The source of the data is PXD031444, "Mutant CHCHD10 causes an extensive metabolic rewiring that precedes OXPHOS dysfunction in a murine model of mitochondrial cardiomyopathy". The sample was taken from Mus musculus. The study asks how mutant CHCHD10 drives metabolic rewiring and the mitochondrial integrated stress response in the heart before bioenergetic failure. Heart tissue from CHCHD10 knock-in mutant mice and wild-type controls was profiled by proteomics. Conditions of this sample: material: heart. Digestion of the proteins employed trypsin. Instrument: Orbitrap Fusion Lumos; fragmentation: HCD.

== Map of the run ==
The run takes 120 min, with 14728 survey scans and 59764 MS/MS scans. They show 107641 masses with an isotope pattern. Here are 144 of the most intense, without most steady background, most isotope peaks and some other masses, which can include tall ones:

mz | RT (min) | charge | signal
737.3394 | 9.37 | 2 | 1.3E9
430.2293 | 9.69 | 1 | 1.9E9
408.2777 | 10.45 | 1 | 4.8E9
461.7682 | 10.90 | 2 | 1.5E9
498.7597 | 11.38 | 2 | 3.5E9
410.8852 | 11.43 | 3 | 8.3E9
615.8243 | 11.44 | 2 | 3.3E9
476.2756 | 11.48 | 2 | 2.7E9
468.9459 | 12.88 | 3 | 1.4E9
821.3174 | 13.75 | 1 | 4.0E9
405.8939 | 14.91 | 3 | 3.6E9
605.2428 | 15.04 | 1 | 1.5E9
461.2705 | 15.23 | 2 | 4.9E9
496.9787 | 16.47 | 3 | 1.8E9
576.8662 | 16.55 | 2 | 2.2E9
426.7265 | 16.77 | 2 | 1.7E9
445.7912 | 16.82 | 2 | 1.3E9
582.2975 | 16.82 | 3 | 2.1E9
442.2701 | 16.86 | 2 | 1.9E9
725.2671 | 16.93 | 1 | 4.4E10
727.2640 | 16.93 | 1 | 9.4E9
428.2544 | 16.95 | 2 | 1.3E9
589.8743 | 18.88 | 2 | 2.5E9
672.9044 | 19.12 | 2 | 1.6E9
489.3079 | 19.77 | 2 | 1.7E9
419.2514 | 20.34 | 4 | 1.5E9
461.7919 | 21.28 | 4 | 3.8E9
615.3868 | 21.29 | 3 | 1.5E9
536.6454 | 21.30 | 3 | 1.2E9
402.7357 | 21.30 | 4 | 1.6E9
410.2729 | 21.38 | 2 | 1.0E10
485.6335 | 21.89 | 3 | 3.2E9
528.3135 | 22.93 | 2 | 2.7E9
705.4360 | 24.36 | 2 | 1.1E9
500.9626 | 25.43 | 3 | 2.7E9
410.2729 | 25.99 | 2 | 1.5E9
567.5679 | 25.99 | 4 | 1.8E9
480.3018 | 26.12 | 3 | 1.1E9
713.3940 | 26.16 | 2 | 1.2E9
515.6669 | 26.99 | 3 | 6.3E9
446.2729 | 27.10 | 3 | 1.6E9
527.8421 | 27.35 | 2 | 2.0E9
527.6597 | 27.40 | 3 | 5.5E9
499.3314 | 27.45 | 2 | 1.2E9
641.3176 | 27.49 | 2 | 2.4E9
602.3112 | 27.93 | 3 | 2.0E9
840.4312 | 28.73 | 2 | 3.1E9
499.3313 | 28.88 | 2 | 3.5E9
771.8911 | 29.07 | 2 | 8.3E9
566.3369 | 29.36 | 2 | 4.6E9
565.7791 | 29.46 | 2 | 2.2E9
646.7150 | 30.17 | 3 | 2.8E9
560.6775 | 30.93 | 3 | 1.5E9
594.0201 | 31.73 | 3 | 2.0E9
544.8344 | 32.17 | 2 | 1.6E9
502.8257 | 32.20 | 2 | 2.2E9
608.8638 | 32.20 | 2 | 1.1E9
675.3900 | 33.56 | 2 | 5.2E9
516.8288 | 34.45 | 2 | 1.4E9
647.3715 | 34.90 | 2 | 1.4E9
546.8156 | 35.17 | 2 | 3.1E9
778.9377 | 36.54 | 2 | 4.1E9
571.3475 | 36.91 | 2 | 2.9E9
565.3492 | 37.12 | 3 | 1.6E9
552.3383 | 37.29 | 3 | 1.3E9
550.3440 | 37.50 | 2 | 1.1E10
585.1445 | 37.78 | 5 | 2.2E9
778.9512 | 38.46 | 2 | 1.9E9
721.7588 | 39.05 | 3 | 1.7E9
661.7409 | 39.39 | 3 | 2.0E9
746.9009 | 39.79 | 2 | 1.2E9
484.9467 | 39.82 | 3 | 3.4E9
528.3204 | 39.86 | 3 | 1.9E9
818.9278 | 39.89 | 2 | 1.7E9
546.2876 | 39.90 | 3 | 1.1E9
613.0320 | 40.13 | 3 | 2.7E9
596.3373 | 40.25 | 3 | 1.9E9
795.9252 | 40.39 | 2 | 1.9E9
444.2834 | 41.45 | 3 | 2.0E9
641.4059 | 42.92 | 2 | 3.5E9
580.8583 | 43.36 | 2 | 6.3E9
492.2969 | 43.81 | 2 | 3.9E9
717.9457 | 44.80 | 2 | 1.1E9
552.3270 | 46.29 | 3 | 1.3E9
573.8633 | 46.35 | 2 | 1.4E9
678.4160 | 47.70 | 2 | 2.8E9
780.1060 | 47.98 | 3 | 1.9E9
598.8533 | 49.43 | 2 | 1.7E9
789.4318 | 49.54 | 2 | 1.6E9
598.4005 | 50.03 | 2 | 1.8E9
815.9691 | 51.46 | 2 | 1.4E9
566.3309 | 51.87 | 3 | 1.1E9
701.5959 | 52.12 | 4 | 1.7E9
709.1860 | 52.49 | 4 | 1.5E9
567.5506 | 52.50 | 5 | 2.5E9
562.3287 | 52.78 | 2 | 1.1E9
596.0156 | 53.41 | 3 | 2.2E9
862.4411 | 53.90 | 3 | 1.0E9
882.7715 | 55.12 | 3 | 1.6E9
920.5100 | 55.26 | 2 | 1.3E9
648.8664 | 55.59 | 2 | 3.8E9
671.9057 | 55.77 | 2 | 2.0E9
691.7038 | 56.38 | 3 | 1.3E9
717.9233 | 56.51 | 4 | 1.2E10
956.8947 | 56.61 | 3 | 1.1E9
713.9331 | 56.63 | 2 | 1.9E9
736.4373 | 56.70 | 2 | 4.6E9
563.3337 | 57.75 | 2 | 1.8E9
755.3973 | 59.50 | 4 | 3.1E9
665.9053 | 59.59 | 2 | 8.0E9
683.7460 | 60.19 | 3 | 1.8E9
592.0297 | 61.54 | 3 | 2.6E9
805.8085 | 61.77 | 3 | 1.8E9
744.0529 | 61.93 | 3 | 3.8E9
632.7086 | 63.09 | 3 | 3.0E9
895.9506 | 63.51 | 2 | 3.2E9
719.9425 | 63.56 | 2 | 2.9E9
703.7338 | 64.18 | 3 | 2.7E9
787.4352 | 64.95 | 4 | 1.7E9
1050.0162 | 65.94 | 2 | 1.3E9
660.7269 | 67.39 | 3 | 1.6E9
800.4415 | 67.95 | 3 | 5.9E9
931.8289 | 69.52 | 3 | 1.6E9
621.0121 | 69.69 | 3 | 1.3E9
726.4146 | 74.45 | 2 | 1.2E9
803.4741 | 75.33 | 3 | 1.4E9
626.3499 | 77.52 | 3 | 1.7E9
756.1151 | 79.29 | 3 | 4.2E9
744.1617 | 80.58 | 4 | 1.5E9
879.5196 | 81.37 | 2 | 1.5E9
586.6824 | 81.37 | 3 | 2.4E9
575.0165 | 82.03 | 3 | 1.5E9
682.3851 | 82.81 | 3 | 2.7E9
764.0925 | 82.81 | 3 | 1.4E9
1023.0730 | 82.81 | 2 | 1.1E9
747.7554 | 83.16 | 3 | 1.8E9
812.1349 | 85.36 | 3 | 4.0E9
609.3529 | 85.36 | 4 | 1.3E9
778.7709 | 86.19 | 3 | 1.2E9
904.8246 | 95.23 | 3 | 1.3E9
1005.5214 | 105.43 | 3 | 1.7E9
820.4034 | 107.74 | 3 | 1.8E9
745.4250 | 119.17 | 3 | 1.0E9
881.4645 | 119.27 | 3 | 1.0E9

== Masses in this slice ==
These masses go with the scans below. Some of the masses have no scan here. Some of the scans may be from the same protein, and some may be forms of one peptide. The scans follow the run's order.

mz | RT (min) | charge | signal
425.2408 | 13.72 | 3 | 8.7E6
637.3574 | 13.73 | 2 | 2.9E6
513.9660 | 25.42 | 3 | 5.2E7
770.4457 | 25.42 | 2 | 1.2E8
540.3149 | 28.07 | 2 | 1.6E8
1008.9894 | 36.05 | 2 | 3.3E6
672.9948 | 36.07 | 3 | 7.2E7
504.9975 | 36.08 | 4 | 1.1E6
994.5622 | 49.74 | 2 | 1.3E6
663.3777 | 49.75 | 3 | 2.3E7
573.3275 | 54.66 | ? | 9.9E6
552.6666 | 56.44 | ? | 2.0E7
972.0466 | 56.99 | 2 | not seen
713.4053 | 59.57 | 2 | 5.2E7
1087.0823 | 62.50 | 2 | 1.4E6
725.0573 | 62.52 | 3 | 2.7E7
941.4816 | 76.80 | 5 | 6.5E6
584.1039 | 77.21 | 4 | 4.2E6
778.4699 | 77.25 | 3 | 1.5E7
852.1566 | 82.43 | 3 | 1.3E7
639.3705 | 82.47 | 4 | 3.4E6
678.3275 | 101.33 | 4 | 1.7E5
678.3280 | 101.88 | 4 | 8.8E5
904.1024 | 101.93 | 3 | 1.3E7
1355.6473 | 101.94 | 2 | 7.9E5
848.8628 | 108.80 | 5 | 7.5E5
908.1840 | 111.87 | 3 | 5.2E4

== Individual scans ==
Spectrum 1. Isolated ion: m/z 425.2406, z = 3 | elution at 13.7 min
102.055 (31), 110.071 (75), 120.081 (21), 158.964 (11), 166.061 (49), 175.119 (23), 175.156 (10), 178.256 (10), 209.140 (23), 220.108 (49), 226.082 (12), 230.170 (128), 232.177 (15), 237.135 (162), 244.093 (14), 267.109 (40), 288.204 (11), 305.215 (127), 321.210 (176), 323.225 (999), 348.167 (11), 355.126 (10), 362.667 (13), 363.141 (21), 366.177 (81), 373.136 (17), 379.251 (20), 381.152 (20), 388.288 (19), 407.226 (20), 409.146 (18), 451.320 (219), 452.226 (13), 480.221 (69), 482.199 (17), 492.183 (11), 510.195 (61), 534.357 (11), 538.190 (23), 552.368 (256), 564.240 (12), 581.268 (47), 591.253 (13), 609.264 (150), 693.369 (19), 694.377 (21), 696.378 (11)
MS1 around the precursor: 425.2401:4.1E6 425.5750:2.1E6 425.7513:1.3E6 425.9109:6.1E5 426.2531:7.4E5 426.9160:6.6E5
Putative peptide: VHENEITK[+304.2071] 0.99
Interpreted peaks: 451.32 y1 | 552.37 y2 | 237.14 b2 | 366.18 b3 | 480.22 b4 | 609.26 b5 | 534.36 y2-H2O | 348.17 b3-H2O | 591.25 b5-H2O | 209.14 a2 | 452.23 a4 | 581.27 a5 | 355.13 int ENE-H2O | 363.14 int HEN-H2O | 373.14 int ENE | 381.15 int HEN | 510.20 int HENE | 102.06 immonium E | 110.07 immonium H | 305.22 whole tag

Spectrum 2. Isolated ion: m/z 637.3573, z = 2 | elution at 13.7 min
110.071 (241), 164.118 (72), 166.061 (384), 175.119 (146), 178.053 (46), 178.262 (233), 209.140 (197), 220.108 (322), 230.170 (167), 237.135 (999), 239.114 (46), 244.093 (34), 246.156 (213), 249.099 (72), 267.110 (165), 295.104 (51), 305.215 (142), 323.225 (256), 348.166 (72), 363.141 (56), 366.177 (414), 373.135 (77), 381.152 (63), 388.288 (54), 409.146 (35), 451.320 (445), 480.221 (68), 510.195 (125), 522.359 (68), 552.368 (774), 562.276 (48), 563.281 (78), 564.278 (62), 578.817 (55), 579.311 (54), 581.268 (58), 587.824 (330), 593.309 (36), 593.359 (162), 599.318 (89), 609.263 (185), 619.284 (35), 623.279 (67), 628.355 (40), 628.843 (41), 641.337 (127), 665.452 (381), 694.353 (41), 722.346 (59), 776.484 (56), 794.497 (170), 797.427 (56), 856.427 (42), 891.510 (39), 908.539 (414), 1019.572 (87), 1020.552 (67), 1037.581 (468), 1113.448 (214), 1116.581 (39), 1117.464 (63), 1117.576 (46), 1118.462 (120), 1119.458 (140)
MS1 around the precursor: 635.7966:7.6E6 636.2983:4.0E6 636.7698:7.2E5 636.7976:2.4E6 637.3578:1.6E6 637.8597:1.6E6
Same neutral mass as scan 1, in a different charge state and at about the same time. Recurring here: that scan's b2, b3, b4, b5, y1 and y2.
Putative peptide: VHENEITK[+304.2071] 0.99
Interpreted peaks: 451.32 y1 | 552.37 y2 | 665.45 y3 | 794.50 y4 | 908.54 y5 | 1037.58 y6 | 587.82 y7(2+) | 237.14 b2 | 366.18 b3 | 480.22 b4 | 609.26 b5 | 722.35 b6 | 776.48 y4-H2O | 891.51 y5-NH3 | 1019.57 y6-H2O | 1020.55 y6-NH3 | 578.82 y7-H2O(2+) | 579.31 y7-NH3(2+) | 348.17 b3-H2O | 209.14 a2 | 581.27 a5 | 694.35 a6 | 628.36 precursor-H2O(2+) | 628.84 precursor-NH3(2+) | 239.11 int HE-CO | 244.09 int EN | 249.10 int HE-H2O | 267.11 int HE | 363.14 int HEN-H2O | 373.14 int ENE | 381.15 int HEN | 510.20 int HENE | 110.07 immonium H | 305.22 whole tag

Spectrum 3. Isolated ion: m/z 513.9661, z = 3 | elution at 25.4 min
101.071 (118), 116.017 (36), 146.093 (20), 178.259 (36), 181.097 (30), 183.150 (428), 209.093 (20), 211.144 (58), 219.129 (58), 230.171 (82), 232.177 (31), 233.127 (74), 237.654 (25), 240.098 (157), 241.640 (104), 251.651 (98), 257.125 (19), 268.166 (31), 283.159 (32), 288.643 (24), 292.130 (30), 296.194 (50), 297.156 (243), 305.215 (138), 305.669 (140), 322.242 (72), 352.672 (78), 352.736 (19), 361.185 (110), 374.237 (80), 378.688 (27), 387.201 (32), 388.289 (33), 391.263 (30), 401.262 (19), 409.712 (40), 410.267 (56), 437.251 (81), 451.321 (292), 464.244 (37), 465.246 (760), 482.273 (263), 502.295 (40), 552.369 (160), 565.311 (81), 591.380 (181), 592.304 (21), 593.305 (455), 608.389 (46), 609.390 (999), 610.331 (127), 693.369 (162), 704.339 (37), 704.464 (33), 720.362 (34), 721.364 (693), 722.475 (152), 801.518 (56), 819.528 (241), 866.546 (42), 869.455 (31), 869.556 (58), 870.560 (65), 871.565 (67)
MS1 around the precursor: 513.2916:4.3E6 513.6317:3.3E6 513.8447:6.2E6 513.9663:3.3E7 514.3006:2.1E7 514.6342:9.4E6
Putative peptide: [+304.2071]-C[+57.0215]QQPIGTK[+304.2071] 0.99
Interpreted peaks: 451.32 y1 | 552.37 y2 | 609.39 y3 | 722.48 y4 | 819.53 y5 | 410.27 y5(2+) | 465.25 b1 | 593.31 b2 | 721.36 b3 | 591.38 y3-H2O | 296.19 y3-H2O(2+) | 704.46 y4-H2O | 352.74 y4-H2O(2+) | 801.52 y5-H2O | 401.26 y5-H2O(2+) | 704.34 b3-NH3 | 437.25 a1 | 565.31 a2 | 693.37 a3 | 183.15 int PI-CO | 211.14 int PI | 257.13 int QQ | 268.17 int PIG | 101.07 immonium Q | 305.22 whole tag

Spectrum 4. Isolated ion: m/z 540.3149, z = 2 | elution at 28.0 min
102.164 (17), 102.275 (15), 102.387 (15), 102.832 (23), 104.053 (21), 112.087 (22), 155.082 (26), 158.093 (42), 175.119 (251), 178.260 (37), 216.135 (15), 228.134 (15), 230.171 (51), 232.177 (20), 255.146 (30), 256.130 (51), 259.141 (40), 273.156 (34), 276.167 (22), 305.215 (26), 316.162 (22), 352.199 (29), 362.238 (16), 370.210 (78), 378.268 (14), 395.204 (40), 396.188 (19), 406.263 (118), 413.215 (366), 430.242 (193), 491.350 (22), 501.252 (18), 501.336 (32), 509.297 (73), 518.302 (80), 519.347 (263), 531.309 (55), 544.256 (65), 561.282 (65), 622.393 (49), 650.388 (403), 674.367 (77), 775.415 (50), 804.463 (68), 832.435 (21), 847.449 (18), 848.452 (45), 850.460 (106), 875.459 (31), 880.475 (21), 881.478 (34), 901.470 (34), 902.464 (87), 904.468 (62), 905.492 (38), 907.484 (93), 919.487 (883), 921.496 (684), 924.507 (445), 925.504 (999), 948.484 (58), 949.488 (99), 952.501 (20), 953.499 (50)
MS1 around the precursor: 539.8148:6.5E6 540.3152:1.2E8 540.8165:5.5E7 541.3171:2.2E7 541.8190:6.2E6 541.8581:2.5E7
Putative peptide: [+304.2071]-TIMPGTR 0.98
Interpreted peaks: 175.12 y1 | 276.17 y2 | 430.24 y4 | 561.28 y5 | 674.37 y6 | 406.26 b1 | 519.35 b2 | 650.39 b3 | 804.46 b5 | 158.09 y1-NH3 | 259.14 y2-NH3 | 316.16 y3-NH3 | 413.22 y4-NH3 | 544.26 y5-NH3 | 501.34 b2-H2O | 378.27 a1 | 491.35 a2 | 622.39 a3 | 531.31 precursor-H2O(2+) | 256.13 int PGT | 104.05 immonium M | 112.09 immonium R-NH3 | 305.22 whole tag

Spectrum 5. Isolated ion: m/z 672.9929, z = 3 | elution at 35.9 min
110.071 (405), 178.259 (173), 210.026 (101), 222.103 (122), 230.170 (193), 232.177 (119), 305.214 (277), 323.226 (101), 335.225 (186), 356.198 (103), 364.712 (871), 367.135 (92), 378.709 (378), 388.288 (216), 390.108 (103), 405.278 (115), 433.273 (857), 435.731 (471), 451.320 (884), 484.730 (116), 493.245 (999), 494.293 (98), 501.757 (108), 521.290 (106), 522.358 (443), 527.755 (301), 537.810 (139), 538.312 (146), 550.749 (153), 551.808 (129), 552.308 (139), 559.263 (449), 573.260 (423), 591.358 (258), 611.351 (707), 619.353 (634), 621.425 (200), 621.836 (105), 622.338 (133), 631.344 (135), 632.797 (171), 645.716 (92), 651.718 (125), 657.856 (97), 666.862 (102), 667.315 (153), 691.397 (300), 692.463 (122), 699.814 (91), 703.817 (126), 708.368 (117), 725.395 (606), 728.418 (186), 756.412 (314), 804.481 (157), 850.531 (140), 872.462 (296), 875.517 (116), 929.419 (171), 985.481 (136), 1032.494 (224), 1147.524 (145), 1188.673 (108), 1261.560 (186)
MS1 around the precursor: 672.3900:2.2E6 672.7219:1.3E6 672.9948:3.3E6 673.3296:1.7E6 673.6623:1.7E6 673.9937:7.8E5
Putative peptide: [+304.2071]-QWHNDC[+57.0215]FNC[+57.0215]K[+304.2071] 0.99
Interpreted peaks: 451.32 y1 | 611.35 y2 | 725.40 y3 | 872.46 y4 | 1032.49 y5 | 1147.52 y6 | 1261.56 y7 | 699.81 y8(2+) | 433.27 b1 | 619.35 b2 | 756.41 b3 | 378.71 b3(2+) | 435.73 b4(2+) | 985.48 b5 | 493.25 b5(2+) | 573.26 b6(2+) | 703.82 b8(2+) | 708.37 y3-NH3 | 484.73 b5-NH3(2+) | 405.28 a1 | 591.36 a2 | 728.42 a3 | 667.32 precursor-NH3(3+) | 367.14 int HND | 390.11 int NDC[+57.0215] | 110.07 immonium H | 305.21 whole tag

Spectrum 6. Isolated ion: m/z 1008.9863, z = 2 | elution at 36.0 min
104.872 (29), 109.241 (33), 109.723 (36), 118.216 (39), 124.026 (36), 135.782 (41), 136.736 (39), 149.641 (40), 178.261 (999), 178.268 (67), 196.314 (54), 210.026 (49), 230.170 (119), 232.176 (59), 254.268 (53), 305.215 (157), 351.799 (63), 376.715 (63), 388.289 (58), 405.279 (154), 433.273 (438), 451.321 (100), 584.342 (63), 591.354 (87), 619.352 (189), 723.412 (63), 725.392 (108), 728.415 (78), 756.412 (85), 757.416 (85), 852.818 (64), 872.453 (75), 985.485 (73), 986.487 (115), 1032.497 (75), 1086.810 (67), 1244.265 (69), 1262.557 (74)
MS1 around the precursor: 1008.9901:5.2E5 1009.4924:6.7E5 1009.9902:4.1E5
Same neutral mass as scan 5, in a different charge state and at about the same time. Recurring here: that scan's b1, b2, b3, b5, y1, y3, y4 and y5.
Putative peptide: [+304.2071]-QWHNDC[+57.0215]FNC[+57.0215]K[+304.2071] 0.99
Interpreted peaks: 451.32 y1 | 725.39 y3 | 872.45 y4 | 1032.50 y5 | 433.27 b1 | 619.35 b2 | 756.41 b3 | 985.49 b5 | 405.28 a1 | 591.35 a2 | 728.42 a3 | 305.22 whole tag

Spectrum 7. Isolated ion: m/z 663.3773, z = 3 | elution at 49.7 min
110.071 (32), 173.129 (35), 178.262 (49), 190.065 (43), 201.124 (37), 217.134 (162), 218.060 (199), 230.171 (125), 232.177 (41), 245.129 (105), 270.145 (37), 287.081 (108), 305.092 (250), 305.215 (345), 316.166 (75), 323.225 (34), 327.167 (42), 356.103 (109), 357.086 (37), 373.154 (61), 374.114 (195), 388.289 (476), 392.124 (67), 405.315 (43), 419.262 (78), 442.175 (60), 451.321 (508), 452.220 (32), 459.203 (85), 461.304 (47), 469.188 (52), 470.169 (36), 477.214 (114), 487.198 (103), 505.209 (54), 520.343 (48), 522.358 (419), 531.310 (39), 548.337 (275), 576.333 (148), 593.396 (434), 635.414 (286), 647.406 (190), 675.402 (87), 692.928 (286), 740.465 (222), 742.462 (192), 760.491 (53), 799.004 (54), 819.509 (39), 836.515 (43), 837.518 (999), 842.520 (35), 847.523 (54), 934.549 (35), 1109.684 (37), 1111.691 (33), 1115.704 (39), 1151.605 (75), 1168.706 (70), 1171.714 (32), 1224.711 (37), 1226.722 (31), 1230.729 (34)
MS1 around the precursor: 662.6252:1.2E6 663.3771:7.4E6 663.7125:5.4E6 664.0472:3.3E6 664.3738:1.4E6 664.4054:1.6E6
Putative peptide: C[+57.0215]GSSLVDK[+304.2071]PFAAK[+304.2071] 0.99
Interpreted peaks: 451.32 y1 | 522.36 y2 | 593.40 y3 | 740.47 y4 | 837.52 y5 | 419.26 y5(2+) | 635.41 y6(2+) | 692.93 y7(2+) | 742.46 y8(2+) | 799.00 y9(2+) | 842.52 y10(2+) | 218.06 b2 | 305.09 b3 | 392.12 b4 | 505.21 b5 | 1151.61 b8 | 287.08 b3-H2O | 374.11 b4-H2O | 487.20 b5-H2O | 190.07 a2 | 477.21 a5 | 173.13 int SL-CO | 201.12 int SL | 217.13 int PF-CO | 245.13 int PF | 316.17 int PFA | 520.34 int DK[+304.2071]-CO | 548.34 int DK[+304.2071] | 647.41 int VDK[+304.2071] | 760.49 int LVDK[+304.2071] | 305.22 whole tag

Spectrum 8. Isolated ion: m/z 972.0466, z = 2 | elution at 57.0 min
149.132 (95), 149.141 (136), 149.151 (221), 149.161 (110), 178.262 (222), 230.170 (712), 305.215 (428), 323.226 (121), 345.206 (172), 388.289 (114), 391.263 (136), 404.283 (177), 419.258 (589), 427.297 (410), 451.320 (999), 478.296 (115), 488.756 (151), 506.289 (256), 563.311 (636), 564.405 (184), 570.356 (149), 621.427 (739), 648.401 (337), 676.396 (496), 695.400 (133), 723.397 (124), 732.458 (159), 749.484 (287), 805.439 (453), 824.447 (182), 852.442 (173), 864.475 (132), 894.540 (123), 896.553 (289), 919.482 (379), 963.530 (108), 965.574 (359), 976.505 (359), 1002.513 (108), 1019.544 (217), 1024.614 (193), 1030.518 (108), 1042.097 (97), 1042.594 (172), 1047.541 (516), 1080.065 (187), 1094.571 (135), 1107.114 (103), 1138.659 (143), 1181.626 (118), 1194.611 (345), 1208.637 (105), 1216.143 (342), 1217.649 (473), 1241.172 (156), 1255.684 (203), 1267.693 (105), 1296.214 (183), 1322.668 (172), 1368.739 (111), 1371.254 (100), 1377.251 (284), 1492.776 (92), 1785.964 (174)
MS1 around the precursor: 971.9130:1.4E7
Putative peptide: [+304.2071]-NSGIENGAFQGLK[+304.2071] 0.99
Interpreted peaks: 451.32 y1 | 564.41 y2 | 621.43 y3 | 749.48 y4 | 896.55 y5 | 1024.61 y7 | 1138.66 y8 | 1267.69 y9 | 419.26 b1 | 506.29 b2 | 563.31 b3 | 676.40 b4 | 805.44 b5 | 919.48 b6 | 976.51 b7 | 1047.54 b8 | 1194.61 b9 | 1322.67 b10 | 1492.78 b12 | 732.46 y4-NH3 | 1030.52 b8-NH3 | 391.26 a1 | 478.30 a2 | 648.40 a4 | 1019.54 a8 | 963.53 precursor-NH3(2+) | 305.22 whole tag

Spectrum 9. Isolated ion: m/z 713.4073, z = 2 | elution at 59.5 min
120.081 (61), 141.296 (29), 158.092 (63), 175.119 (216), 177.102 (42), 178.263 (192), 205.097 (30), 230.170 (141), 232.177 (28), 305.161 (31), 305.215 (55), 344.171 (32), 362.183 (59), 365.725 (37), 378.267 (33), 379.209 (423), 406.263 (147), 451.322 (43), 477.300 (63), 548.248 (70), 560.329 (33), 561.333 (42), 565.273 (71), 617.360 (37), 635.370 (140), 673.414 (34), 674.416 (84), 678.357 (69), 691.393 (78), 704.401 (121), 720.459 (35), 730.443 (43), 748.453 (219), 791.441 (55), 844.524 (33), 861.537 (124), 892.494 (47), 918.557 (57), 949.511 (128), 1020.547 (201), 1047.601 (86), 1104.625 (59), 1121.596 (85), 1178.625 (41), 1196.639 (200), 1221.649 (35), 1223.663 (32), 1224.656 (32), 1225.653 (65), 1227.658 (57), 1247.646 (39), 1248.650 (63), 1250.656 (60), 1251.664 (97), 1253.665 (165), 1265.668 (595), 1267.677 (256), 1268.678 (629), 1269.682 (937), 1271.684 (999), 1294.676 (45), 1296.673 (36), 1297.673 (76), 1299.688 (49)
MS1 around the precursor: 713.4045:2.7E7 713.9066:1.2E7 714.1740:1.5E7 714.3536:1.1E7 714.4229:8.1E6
Putative peptide: [+304.2071]-TAGTLLGEGFR 0.99
Interpreted peaks: 175.12 y1 | 379.21 y3 | 565.27 y5 | 678.36 y6 | 791.44 y7 | 892.49 y8 | 949.51 y9 | 1020.55 y10 | 406.26 b1 | 477.30 b2 | 635.37 b4 | 748.45 b5 | 861.54 b6 | 918.56 b7 | 1047.60 b8 | 1104.63 b9 | 158.09 y1-NH3 | 305.16 y2-NH3 | 362.18 y3-NH3 | 548.25 y5-NH3 | 617.36 b4-H2O | 730.44 b5-H2O | 378.27 a1 | 720.46 a5 | 704.40 precursor-H2O(2+) | 120.08 immonium F | 305.22 whole tag

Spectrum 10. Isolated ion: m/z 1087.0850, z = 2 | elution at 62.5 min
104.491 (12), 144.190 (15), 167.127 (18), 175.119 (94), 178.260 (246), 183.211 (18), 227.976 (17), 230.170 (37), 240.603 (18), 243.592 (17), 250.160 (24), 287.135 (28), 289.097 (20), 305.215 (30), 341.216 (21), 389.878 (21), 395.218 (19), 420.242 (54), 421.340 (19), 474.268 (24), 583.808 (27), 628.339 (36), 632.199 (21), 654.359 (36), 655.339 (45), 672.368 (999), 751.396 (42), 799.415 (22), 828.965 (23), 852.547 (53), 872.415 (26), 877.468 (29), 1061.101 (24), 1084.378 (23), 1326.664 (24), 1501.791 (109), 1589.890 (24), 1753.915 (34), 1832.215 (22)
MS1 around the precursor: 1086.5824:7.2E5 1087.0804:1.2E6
Putative peptide: [+304.2071]-DK[+304.2071]WSNFDPTGLER 0.90
Interpreted peaks: 175.12 y1 | 474.27 y4 | 672.37 y6 | 1753.92 y12 | 877.47 y12(2+) | 420.24 b1 | 852.55 b2 | 1501.79 b7 | 751.40 b7(2+) | 287.14 y2-NH3 | 654.36 y6-H2O | 655.34 y6-NH3 | 305.22 whole tag

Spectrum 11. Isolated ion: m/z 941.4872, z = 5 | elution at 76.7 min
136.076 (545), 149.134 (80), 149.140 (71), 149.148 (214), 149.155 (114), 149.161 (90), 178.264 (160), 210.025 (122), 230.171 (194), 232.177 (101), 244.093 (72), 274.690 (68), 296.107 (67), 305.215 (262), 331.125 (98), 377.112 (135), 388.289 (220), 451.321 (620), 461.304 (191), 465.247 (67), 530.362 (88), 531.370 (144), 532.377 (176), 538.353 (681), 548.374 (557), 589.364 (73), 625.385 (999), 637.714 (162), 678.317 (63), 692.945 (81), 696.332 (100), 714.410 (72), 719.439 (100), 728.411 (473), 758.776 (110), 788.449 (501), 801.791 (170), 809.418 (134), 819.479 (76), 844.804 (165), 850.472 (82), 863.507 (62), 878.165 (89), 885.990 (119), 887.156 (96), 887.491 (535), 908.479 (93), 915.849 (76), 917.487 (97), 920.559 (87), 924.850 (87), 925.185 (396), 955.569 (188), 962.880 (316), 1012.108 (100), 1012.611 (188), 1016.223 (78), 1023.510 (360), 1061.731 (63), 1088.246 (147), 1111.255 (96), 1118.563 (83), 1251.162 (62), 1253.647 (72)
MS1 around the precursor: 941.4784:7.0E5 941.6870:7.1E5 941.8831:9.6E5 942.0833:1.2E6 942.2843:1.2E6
Putative peptide: [+304.2071]-C[+57.0215]GSSLVDK[+304.2071]PFAAK[+304.2071]EEQLLC[+57.0215]TDC[+57.0215]YSNEYSSK[+304.2071] 0.99
Interpreted peaks: 451.32 y1 | 538.35 y2 | 625.39 y3 | 788.45 y4 | 917.49 y5 | 1118.56 y7 | 465.25 b1 | 696.33 b4 | 809.42 b5 | 908.48 b6 | 1023.51 b7 | 728.41 b8(2+) | 850.47 b10(2+) | 885.99 b11(2+) | 758.78 b13(3+) | 801.79 b14(3+) | 844.80 b15(3+) | 887.49 b16(3+) | 925.19 b17(3+) | 962.88 b18(3+) | 1016.22 b19(3+) | 1088.25 b21(3+) | 678.32 b4-H2O | 244.09 int NE | 331.13 int SNE | 377.11 int C[+57.0215]TD | 530.36 int K[+304.2071]P | 136.08 immonium Y | 305.22 whole tag

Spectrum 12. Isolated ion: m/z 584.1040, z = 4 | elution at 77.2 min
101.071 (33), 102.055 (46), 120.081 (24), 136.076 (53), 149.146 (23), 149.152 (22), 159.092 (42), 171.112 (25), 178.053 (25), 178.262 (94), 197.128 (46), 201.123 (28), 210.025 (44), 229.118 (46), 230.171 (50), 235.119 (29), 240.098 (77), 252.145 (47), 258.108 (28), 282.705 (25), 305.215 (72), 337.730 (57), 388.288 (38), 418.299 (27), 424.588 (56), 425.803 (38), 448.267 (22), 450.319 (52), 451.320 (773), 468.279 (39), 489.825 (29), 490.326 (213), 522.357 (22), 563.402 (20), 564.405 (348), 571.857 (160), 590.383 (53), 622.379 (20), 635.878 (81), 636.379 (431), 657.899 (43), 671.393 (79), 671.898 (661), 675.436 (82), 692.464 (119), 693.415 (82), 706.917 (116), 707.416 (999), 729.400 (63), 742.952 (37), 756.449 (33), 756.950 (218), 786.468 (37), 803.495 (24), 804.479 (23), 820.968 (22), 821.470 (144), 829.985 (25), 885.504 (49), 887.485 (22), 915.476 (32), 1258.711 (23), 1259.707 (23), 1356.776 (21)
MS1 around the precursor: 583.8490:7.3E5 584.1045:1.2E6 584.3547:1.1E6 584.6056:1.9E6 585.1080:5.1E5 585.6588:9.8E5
Putative peptide: [+304.2071]-LK[+304.2071]EYEAAVEQLK[+304.2071] 0.99
Interpreted peaks: 451.32 y1 | 564.41 y2 | 282.71 y2(2+) | 692.46 y3 | 418.30 b1 | 425.80 b2(2+) | 490.33 b3(2+) | 571.86 b4(2+) | 636.38 b5(2+) | 671.90 b6(2+) | 707.42 b7(2+) | 756.95 b8(2+) | 821.47 b9(2+) | 885.50 b10(2+) | 675.44 y3-NH3 | 803.50 y4-H2O | 804.48 y4-NH3 | 171.11 int AV | 201.12 int VE-CO | 229.12 int VE | 240.10 int EQ-H2O | 258.11 int EQ | 101.07 immonium Q | 102.06 immonium E | 136.08 immonium Y | 305.22 whole tag

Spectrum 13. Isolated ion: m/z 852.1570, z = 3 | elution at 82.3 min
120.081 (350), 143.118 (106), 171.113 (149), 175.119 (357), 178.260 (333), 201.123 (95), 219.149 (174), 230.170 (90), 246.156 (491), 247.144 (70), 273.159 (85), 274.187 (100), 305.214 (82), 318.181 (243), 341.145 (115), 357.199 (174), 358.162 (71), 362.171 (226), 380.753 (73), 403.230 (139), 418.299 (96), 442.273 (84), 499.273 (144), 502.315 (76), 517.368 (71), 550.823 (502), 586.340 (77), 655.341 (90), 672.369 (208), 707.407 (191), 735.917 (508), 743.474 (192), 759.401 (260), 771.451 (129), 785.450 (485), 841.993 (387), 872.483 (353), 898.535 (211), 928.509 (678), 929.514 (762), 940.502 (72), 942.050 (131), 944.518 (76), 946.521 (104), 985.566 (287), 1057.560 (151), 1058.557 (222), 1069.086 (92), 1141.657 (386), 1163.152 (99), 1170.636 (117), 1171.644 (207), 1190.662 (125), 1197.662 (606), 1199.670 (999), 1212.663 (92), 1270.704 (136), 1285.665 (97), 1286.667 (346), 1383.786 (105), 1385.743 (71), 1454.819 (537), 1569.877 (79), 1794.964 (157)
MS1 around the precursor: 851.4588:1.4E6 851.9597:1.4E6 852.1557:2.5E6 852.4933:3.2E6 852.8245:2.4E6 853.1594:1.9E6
Putative peptide: [+304.2071]-LVSRPQDALEGVILSPSLEAR 0.99
Interpreted peaks: 175.12 y1 | 246.16 y2 | 672.37 y6 | 759.40 y7 | 872.48 y8 | 985.57 y9 | 1141.66 y11 | 1270.70 y12 | 1383.79 y13 | 1454.82 y14 | 1794.96 y17 | 1069.09 y20(2+) | 418.30 b1 | 517.37 b2 | 380.75 b4(2+) | 550.82 b7(2+) | 586.34 b8(2+) | 707.41 b10(2+) | 735.92 b11(2+) | 785.45 b12(2+) | 841.99 b13(2+) | 898.54 b14(2+) | 942.05 b15(2+) | 655.34 y6-NH3 | 743.47 b4-NH3 | 201.12 int LS | 341.15 int PQD | 305.21 whole tag

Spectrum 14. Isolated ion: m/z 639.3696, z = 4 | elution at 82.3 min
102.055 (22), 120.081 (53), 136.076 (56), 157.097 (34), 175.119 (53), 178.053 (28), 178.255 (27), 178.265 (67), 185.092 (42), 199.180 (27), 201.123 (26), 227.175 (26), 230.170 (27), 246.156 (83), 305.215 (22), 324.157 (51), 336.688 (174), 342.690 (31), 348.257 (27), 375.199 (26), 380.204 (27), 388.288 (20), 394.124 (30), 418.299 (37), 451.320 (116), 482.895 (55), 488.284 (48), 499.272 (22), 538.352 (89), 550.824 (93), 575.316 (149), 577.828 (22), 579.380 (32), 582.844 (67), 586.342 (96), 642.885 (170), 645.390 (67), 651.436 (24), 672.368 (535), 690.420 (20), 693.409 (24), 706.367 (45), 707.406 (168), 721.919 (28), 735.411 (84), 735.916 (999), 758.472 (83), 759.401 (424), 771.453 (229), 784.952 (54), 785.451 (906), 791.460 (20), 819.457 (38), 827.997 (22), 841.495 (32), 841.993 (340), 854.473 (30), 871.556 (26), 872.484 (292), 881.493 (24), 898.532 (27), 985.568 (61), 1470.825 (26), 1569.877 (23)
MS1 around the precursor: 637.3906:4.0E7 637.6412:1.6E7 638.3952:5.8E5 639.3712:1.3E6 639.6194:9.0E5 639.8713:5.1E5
The same neutral mass as scan 13, in a different charge state and at about the same time. Shared peaks include scan 13's b13(2+), b14(2+), y1, y2, y6, y7, y8 and y9.
Putative peptide: [+304.2071]-LVSRPQDALEGVILSPSLEAR 0.99
Interpreted peaks: 175.12 y1 | 246.16 y2 | 375.20 y3 | 488.28 y4 | 575.32 y5 | 672.37 y6 | 336.69 y6(2+) | 759.40 y7 | 380.20 y7(2+) | 872.48 y8 | 985.57 y9 | 418.30 b1 | 550.82 b7(2+) | 586.34 b8(2+) | 642.89 b9(2+) | 707.41 b10(2+) | 1470.83 b11 | 735.92 b11(2+) | 785.45 b12(2+) | 841.99 b13(2+) | 898.53 b14(2+) | 854.47 y8-H2O | 577.83 b8-NH3(2+) | 157.10 int GV | 185.09 int SP | 199.18 int IL-CO | 201.12 int LS | 227.18 int IL | 102.06 immonium E | 305.22 whole tag

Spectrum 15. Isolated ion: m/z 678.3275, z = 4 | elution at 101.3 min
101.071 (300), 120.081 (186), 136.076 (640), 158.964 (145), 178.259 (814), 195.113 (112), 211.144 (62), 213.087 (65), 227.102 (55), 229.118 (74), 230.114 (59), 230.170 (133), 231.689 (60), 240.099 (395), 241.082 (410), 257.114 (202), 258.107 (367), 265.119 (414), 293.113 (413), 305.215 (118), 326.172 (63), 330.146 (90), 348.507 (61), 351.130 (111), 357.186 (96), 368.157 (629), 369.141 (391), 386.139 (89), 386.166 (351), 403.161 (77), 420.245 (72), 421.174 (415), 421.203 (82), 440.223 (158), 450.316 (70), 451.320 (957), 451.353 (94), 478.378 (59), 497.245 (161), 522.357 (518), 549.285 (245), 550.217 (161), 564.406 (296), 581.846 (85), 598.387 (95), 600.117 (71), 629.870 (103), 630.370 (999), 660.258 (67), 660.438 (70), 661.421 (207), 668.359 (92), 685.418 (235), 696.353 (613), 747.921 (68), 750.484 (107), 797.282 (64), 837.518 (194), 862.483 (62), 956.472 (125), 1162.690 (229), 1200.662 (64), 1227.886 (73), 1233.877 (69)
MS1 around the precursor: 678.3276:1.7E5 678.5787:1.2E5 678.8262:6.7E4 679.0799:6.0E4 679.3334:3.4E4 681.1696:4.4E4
Putative peptide: [+304.2071]-DEFPYC[+57.0215]LTC[+57.0215]FC[+57.0215]DLYAK[+304.2071] 0.90
Interpreted peaks: 451.32 y1 | 522.36 y2 | 685.42 y3 | 420.25 b1 | 549.29 b2 | 696.35 b3 | 956.47 b5 | 668.36 a3 | 120.08 immonium F | 136.08 immonium Y | 305.22 whole tag

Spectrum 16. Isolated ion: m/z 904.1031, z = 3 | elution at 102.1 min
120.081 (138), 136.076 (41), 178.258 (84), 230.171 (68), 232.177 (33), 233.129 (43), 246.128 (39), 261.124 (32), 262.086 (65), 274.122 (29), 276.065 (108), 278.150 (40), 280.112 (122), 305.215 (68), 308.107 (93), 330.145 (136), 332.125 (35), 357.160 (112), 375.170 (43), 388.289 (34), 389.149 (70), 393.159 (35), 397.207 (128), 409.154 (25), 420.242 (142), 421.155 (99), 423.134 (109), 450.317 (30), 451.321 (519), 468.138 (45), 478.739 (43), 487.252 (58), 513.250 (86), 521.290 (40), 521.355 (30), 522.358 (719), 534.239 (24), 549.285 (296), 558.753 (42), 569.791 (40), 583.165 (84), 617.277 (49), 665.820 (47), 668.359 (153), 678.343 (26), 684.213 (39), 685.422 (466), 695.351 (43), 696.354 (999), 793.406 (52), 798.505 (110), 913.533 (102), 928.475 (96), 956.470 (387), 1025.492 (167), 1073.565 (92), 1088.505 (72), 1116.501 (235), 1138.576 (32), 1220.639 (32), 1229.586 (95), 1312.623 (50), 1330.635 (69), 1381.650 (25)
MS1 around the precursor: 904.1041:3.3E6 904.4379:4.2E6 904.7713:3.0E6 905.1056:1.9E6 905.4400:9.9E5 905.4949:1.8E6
The same neutral mass as scan 15, in a different charge state. Recurring here: that scan's b1, b2, b3, b5, y1, y2 and y3.
Putative peptide: [+304.2071]-DEFPYC[+57.0215]LTC[+57.0215]FC[+57.0215]DLYAK[+304.2071] 0.99
Interpreted peaks: 451.32 y1 | 522.36 y2 | 685.42 y3 | 798.51 y4 | 913.53 y5 | 1073.57 y6 | 1220.64 y7 | 420.24 b1 | 549.29 b2 | 696.35 b3 | 793.41 b4 | 956.47 b5 | 1116.50 b6 | 1229.59 b7 | 1330.64 b8 | 678.34 b3-H2O | 1312.62 b8-H2O | 521.29 a2 | 668.36 a3 | 928.48 a5 | 1088.51 a6 | 233.13 int PY-CO | 246.13 int C[+57.0215]L-CO | 261.12 int PY | 262.09 int TC[+57.0215] | 274.12 int C[+57.0215]L | 276.07 int C[+57.0215]D | 280.11 int C[+57.0215]F-CO | 308.11 int C[+57.0215]F | 357.16 int C[+57.0215]LT-H2O | 375.17 int C[+57.0215]LT | 389.15 int C[+57.0215]DL | 409.15 int TC[+57.0215]F | 421.16 int PYC[+57.0215] | 423.13 int FC[+57.0215]D | 468.14 int C[+57.0215]FC[+57.0215] | 534.24 int PYC[+57.0215]L | 583.17 int C[+57.0215]FC[+57.0215]D | 120.08 immonium F | 136.08 immonium Y | 305.22 whole tag

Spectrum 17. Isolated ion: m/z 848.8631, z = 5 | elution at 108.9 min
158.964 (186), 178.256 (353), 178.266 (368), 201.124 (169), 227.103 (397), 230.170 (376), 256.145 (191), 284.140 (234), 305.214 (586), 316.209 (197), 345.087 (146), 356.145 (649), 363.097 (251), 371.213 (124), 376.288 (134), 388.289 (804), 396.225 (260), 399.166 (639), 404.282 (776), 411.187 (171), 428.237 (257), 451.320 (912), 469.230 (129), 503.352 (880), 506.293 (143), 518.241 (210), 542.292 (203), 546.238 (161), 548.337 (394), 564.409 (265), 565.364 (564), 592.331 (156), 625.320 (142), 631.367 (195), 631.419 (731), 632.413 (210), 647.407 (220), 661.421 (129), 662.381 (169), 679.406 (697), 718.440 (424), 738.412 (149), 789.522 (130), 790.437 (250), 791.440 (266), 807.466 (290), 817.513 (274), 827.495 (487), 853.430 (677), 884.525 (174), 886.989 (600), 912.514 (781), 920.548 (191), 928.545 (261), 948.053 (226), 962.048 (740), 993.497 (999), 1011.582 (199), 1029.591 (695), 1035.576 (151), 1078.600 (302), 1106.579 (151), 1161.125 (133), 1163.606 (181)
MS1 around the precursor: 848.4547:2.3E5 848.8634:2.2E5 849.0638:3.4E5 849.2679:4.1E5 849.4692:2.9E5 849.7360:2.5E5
Putative peptide: [+304.2071]-VVQC[+57.0215]SDLGLDK[+304.2071]VPWDFPPDTTLLDLQNNK[+304.2071] 0.99
Interpreted peaks: 451.32 y1 | 565.36 y2 | 679.41 y3 | 807.47 y4 | 920.55 y5 | 1035.58 y6 | 886.99 y13(2+) | 404.28 b1 | 503.35 b2 | 791.44 b4 | 993.50 b6 | 1106.58 b7 | 1163.61 b8 | 912.51 b11(2+) | 962.05 b12(2+) | 1161.13 b15(2+) | 548.34 y2-NH3 | 662.38 y3-NH3 | 790.44 y4-NH3 | 376.29 a1 | 256.15 int PW-CO | 284.14 int PW | 345.09 int C[+57.0215]SD-H2O | 363.10 int C[+57.0215]SD | 399.17 int PWD | 411.19 int PPDT | 546.24 int PWDF | 625.32 int PPDTTL | 647.41 int DK[+304.2071]V | 661.42 int LDK[+304.2071] | 718.44 int GLDK[+304.2071] | 305.21 whole tag

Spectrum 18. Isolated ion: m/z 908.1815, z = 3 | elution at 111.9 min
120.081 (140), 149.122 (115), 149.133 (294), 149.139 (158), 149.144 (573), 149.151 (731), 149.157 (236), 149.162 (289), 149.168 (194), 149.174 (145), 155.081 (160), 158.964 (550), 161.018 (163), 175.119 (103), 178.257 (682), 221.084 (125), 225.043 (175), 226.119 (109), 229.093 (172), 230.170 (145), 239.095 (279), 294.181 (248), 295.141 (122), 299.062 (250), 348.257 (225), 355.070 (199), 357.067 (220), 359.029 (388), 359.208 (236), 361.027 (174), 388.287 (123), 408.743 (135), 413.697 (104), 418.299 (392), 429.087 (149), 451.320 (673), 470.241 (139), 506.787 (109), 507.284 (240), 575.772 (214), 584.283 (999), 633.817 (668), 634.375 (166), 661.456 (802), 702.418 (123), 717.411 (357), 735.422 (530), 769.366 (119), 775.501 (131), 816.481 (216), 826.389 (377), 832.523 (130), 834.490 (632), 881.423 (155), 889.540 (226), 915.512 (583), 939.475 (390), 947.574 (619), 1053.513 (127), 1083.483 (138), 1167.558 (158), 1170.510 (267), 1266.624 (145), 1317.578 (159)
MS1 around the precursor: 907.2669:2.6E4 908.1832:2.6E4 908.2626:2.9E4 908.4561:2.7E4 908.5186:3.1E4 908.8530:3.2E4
Putative peptide: [+304.2071]-SDFN[+0.9840]GLNNVLVIELGGNPLK[+304.2071] 0.95
Interpreted peaks: 451.32 y1 | 661.46 y3 | 775.50 y4 | 832.52 y5 | 889.54 y6 | 769.37 b4 | 826.39 b5 | 939.48 b6 | 1053.51 b7 | 1167.56 b8 | 1266.62 b9 | 120.08 immonium F

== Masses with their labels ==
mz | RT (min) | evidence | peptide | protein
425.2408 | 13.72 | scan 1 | VHENEITK[+304.2071] | Dcn
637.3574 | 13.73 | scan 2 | VHENEITK[+304.2071] | Dcn
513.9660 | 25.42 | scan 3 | [+304.2071]-C[+57.0215]QQPIGTK[+304.2071] | Fhl2
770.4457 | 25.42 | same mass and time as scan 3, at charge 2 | [+304.2071]-C[+57.0215]QQPIGTK[+304.2071] | Fhl2
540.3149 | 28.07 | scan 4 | [+304.2071]-TIMPGTR | Fhl2
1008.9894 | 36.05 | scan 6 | [+304.2071]-QWHNDC[+57.0215]FNC[+57.0215]K[+304.2071] | Fhl2
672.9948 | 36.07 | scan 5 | [+304.2071]-QWHNDC[+57.0215]FNC[+57.0215]K[+304.2071] | Fhl2
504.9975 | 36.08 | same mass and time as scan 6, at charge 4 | [+304.2071]-QWHNDC[+57.0215]FNC[+57.0215]K[+304.2071] | Fhl2
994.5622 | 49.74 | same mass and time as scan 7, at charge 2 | C[+57.0215]GSSLVDK[+304.2071]PFAAK[+304.2071] | Fhl2
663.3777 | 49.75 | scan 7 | C[+57.0215]GSSLVDK[+304.2071]PFAAK[+304.2071] | Fhl2
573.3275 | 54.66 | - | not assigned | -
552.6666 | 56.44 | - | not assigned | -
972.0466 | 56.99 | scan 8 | [+304.2071]-NSGIENGAFQGLK[+304.2071] | Dcn
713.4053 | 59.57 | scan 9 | [+304.2071]-TAGTLLGEGFR | Atad3a
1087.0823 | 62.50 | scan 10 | [+304.2071]-DK[+304.2071]WSNFDPTGLER | Atad3a
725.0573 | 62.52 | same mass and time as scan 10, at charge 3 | [+304.2071]-DK[+304.2071]WSNFDPTGLER | Atad3a
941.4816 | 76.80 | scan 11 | [+304.2071]-C[+57.0215]GSSLVDK[+304.2071]PFAAK[+304.2071]EEQLLC[+57.0215]TDC[+57.0215]YSNEYSSK[+304.2071] | Fhl2
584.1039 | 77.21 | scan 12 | [+304.2071]-LK[+304.2071]EYEAAVEQLK[+304.2071] | Atad3a
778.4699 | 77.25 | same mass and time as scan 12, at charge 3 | [+304.2071]-LK[+304.2071]EYEAAVEQLK[+304.2071] | Atad3a
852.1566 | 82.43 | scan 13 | [+304.2071]-LVSRPQDALEGVILSPSLEAR | Atad3a
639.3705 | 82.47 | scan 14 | [+304.2071]-LVSRPQDALEGVILSPSLEAR | Atad3a
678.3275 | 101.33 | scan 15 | [+304.2071]-DEFPYC[+57.0215]LTC[+57.0215]FC[+57.0215]DLYAK[+304.2071] | Fhl2
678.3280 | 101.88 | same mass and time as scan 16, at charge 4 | [+304.2071]-DEFPYC[+57.0215]LTC[+57.0215]FC[+57.0215]DLYAK[+304.2071] | Fhl2
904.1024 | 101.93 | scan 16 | [+304.2071]-DEFPYC[+57.0215]LTC[+57.0215]FC[+57.0215]DLYAK[+304.2071] | Fhl2
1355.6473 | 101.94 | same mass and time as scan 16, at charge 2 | [+304.2071]-DEFPYC[+57.0215]LTC[+57.0215]FC[+57.0215]DLYAK[+304.2071] | Fhl2
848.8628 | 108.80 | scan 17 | [+304.2071]-VVQC[+57.0215]SDLGLDK[+304.2071]VPWDFPPDTTLLDLQNNK[+304.2071] | Dcn
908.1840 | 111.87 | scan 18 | [+304.2071]-SDFN[+0.9840]GLNNVLVIELGGNPLK[+304.2071] | Dcn

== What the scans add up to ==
- Scans 1, 2, 8, 17 and 18: 4 peptides of Decorin (Dcn, P28654). These scans cover residues 59-87, 152-159 and 163-195 of its 354 residues.
- Scans 3, 4, 5, 6, 7, 11, 15 and 16: 6 peptides of Four and a half LIM domains protein 2 (Fhl2, O70433). These scans cover residues 71-100, 107-113, 132-139, 204-219 and 243-252 of its 279 residues.
- Scans 9, 10, 12, 13 and 14: 4 peptides of ATPase family AAA domain-containing protein 3A (Atad3a, Q925I1). These scans cover residues 44-56, 92-103, 227-237 and 306-326 of its 591 residues.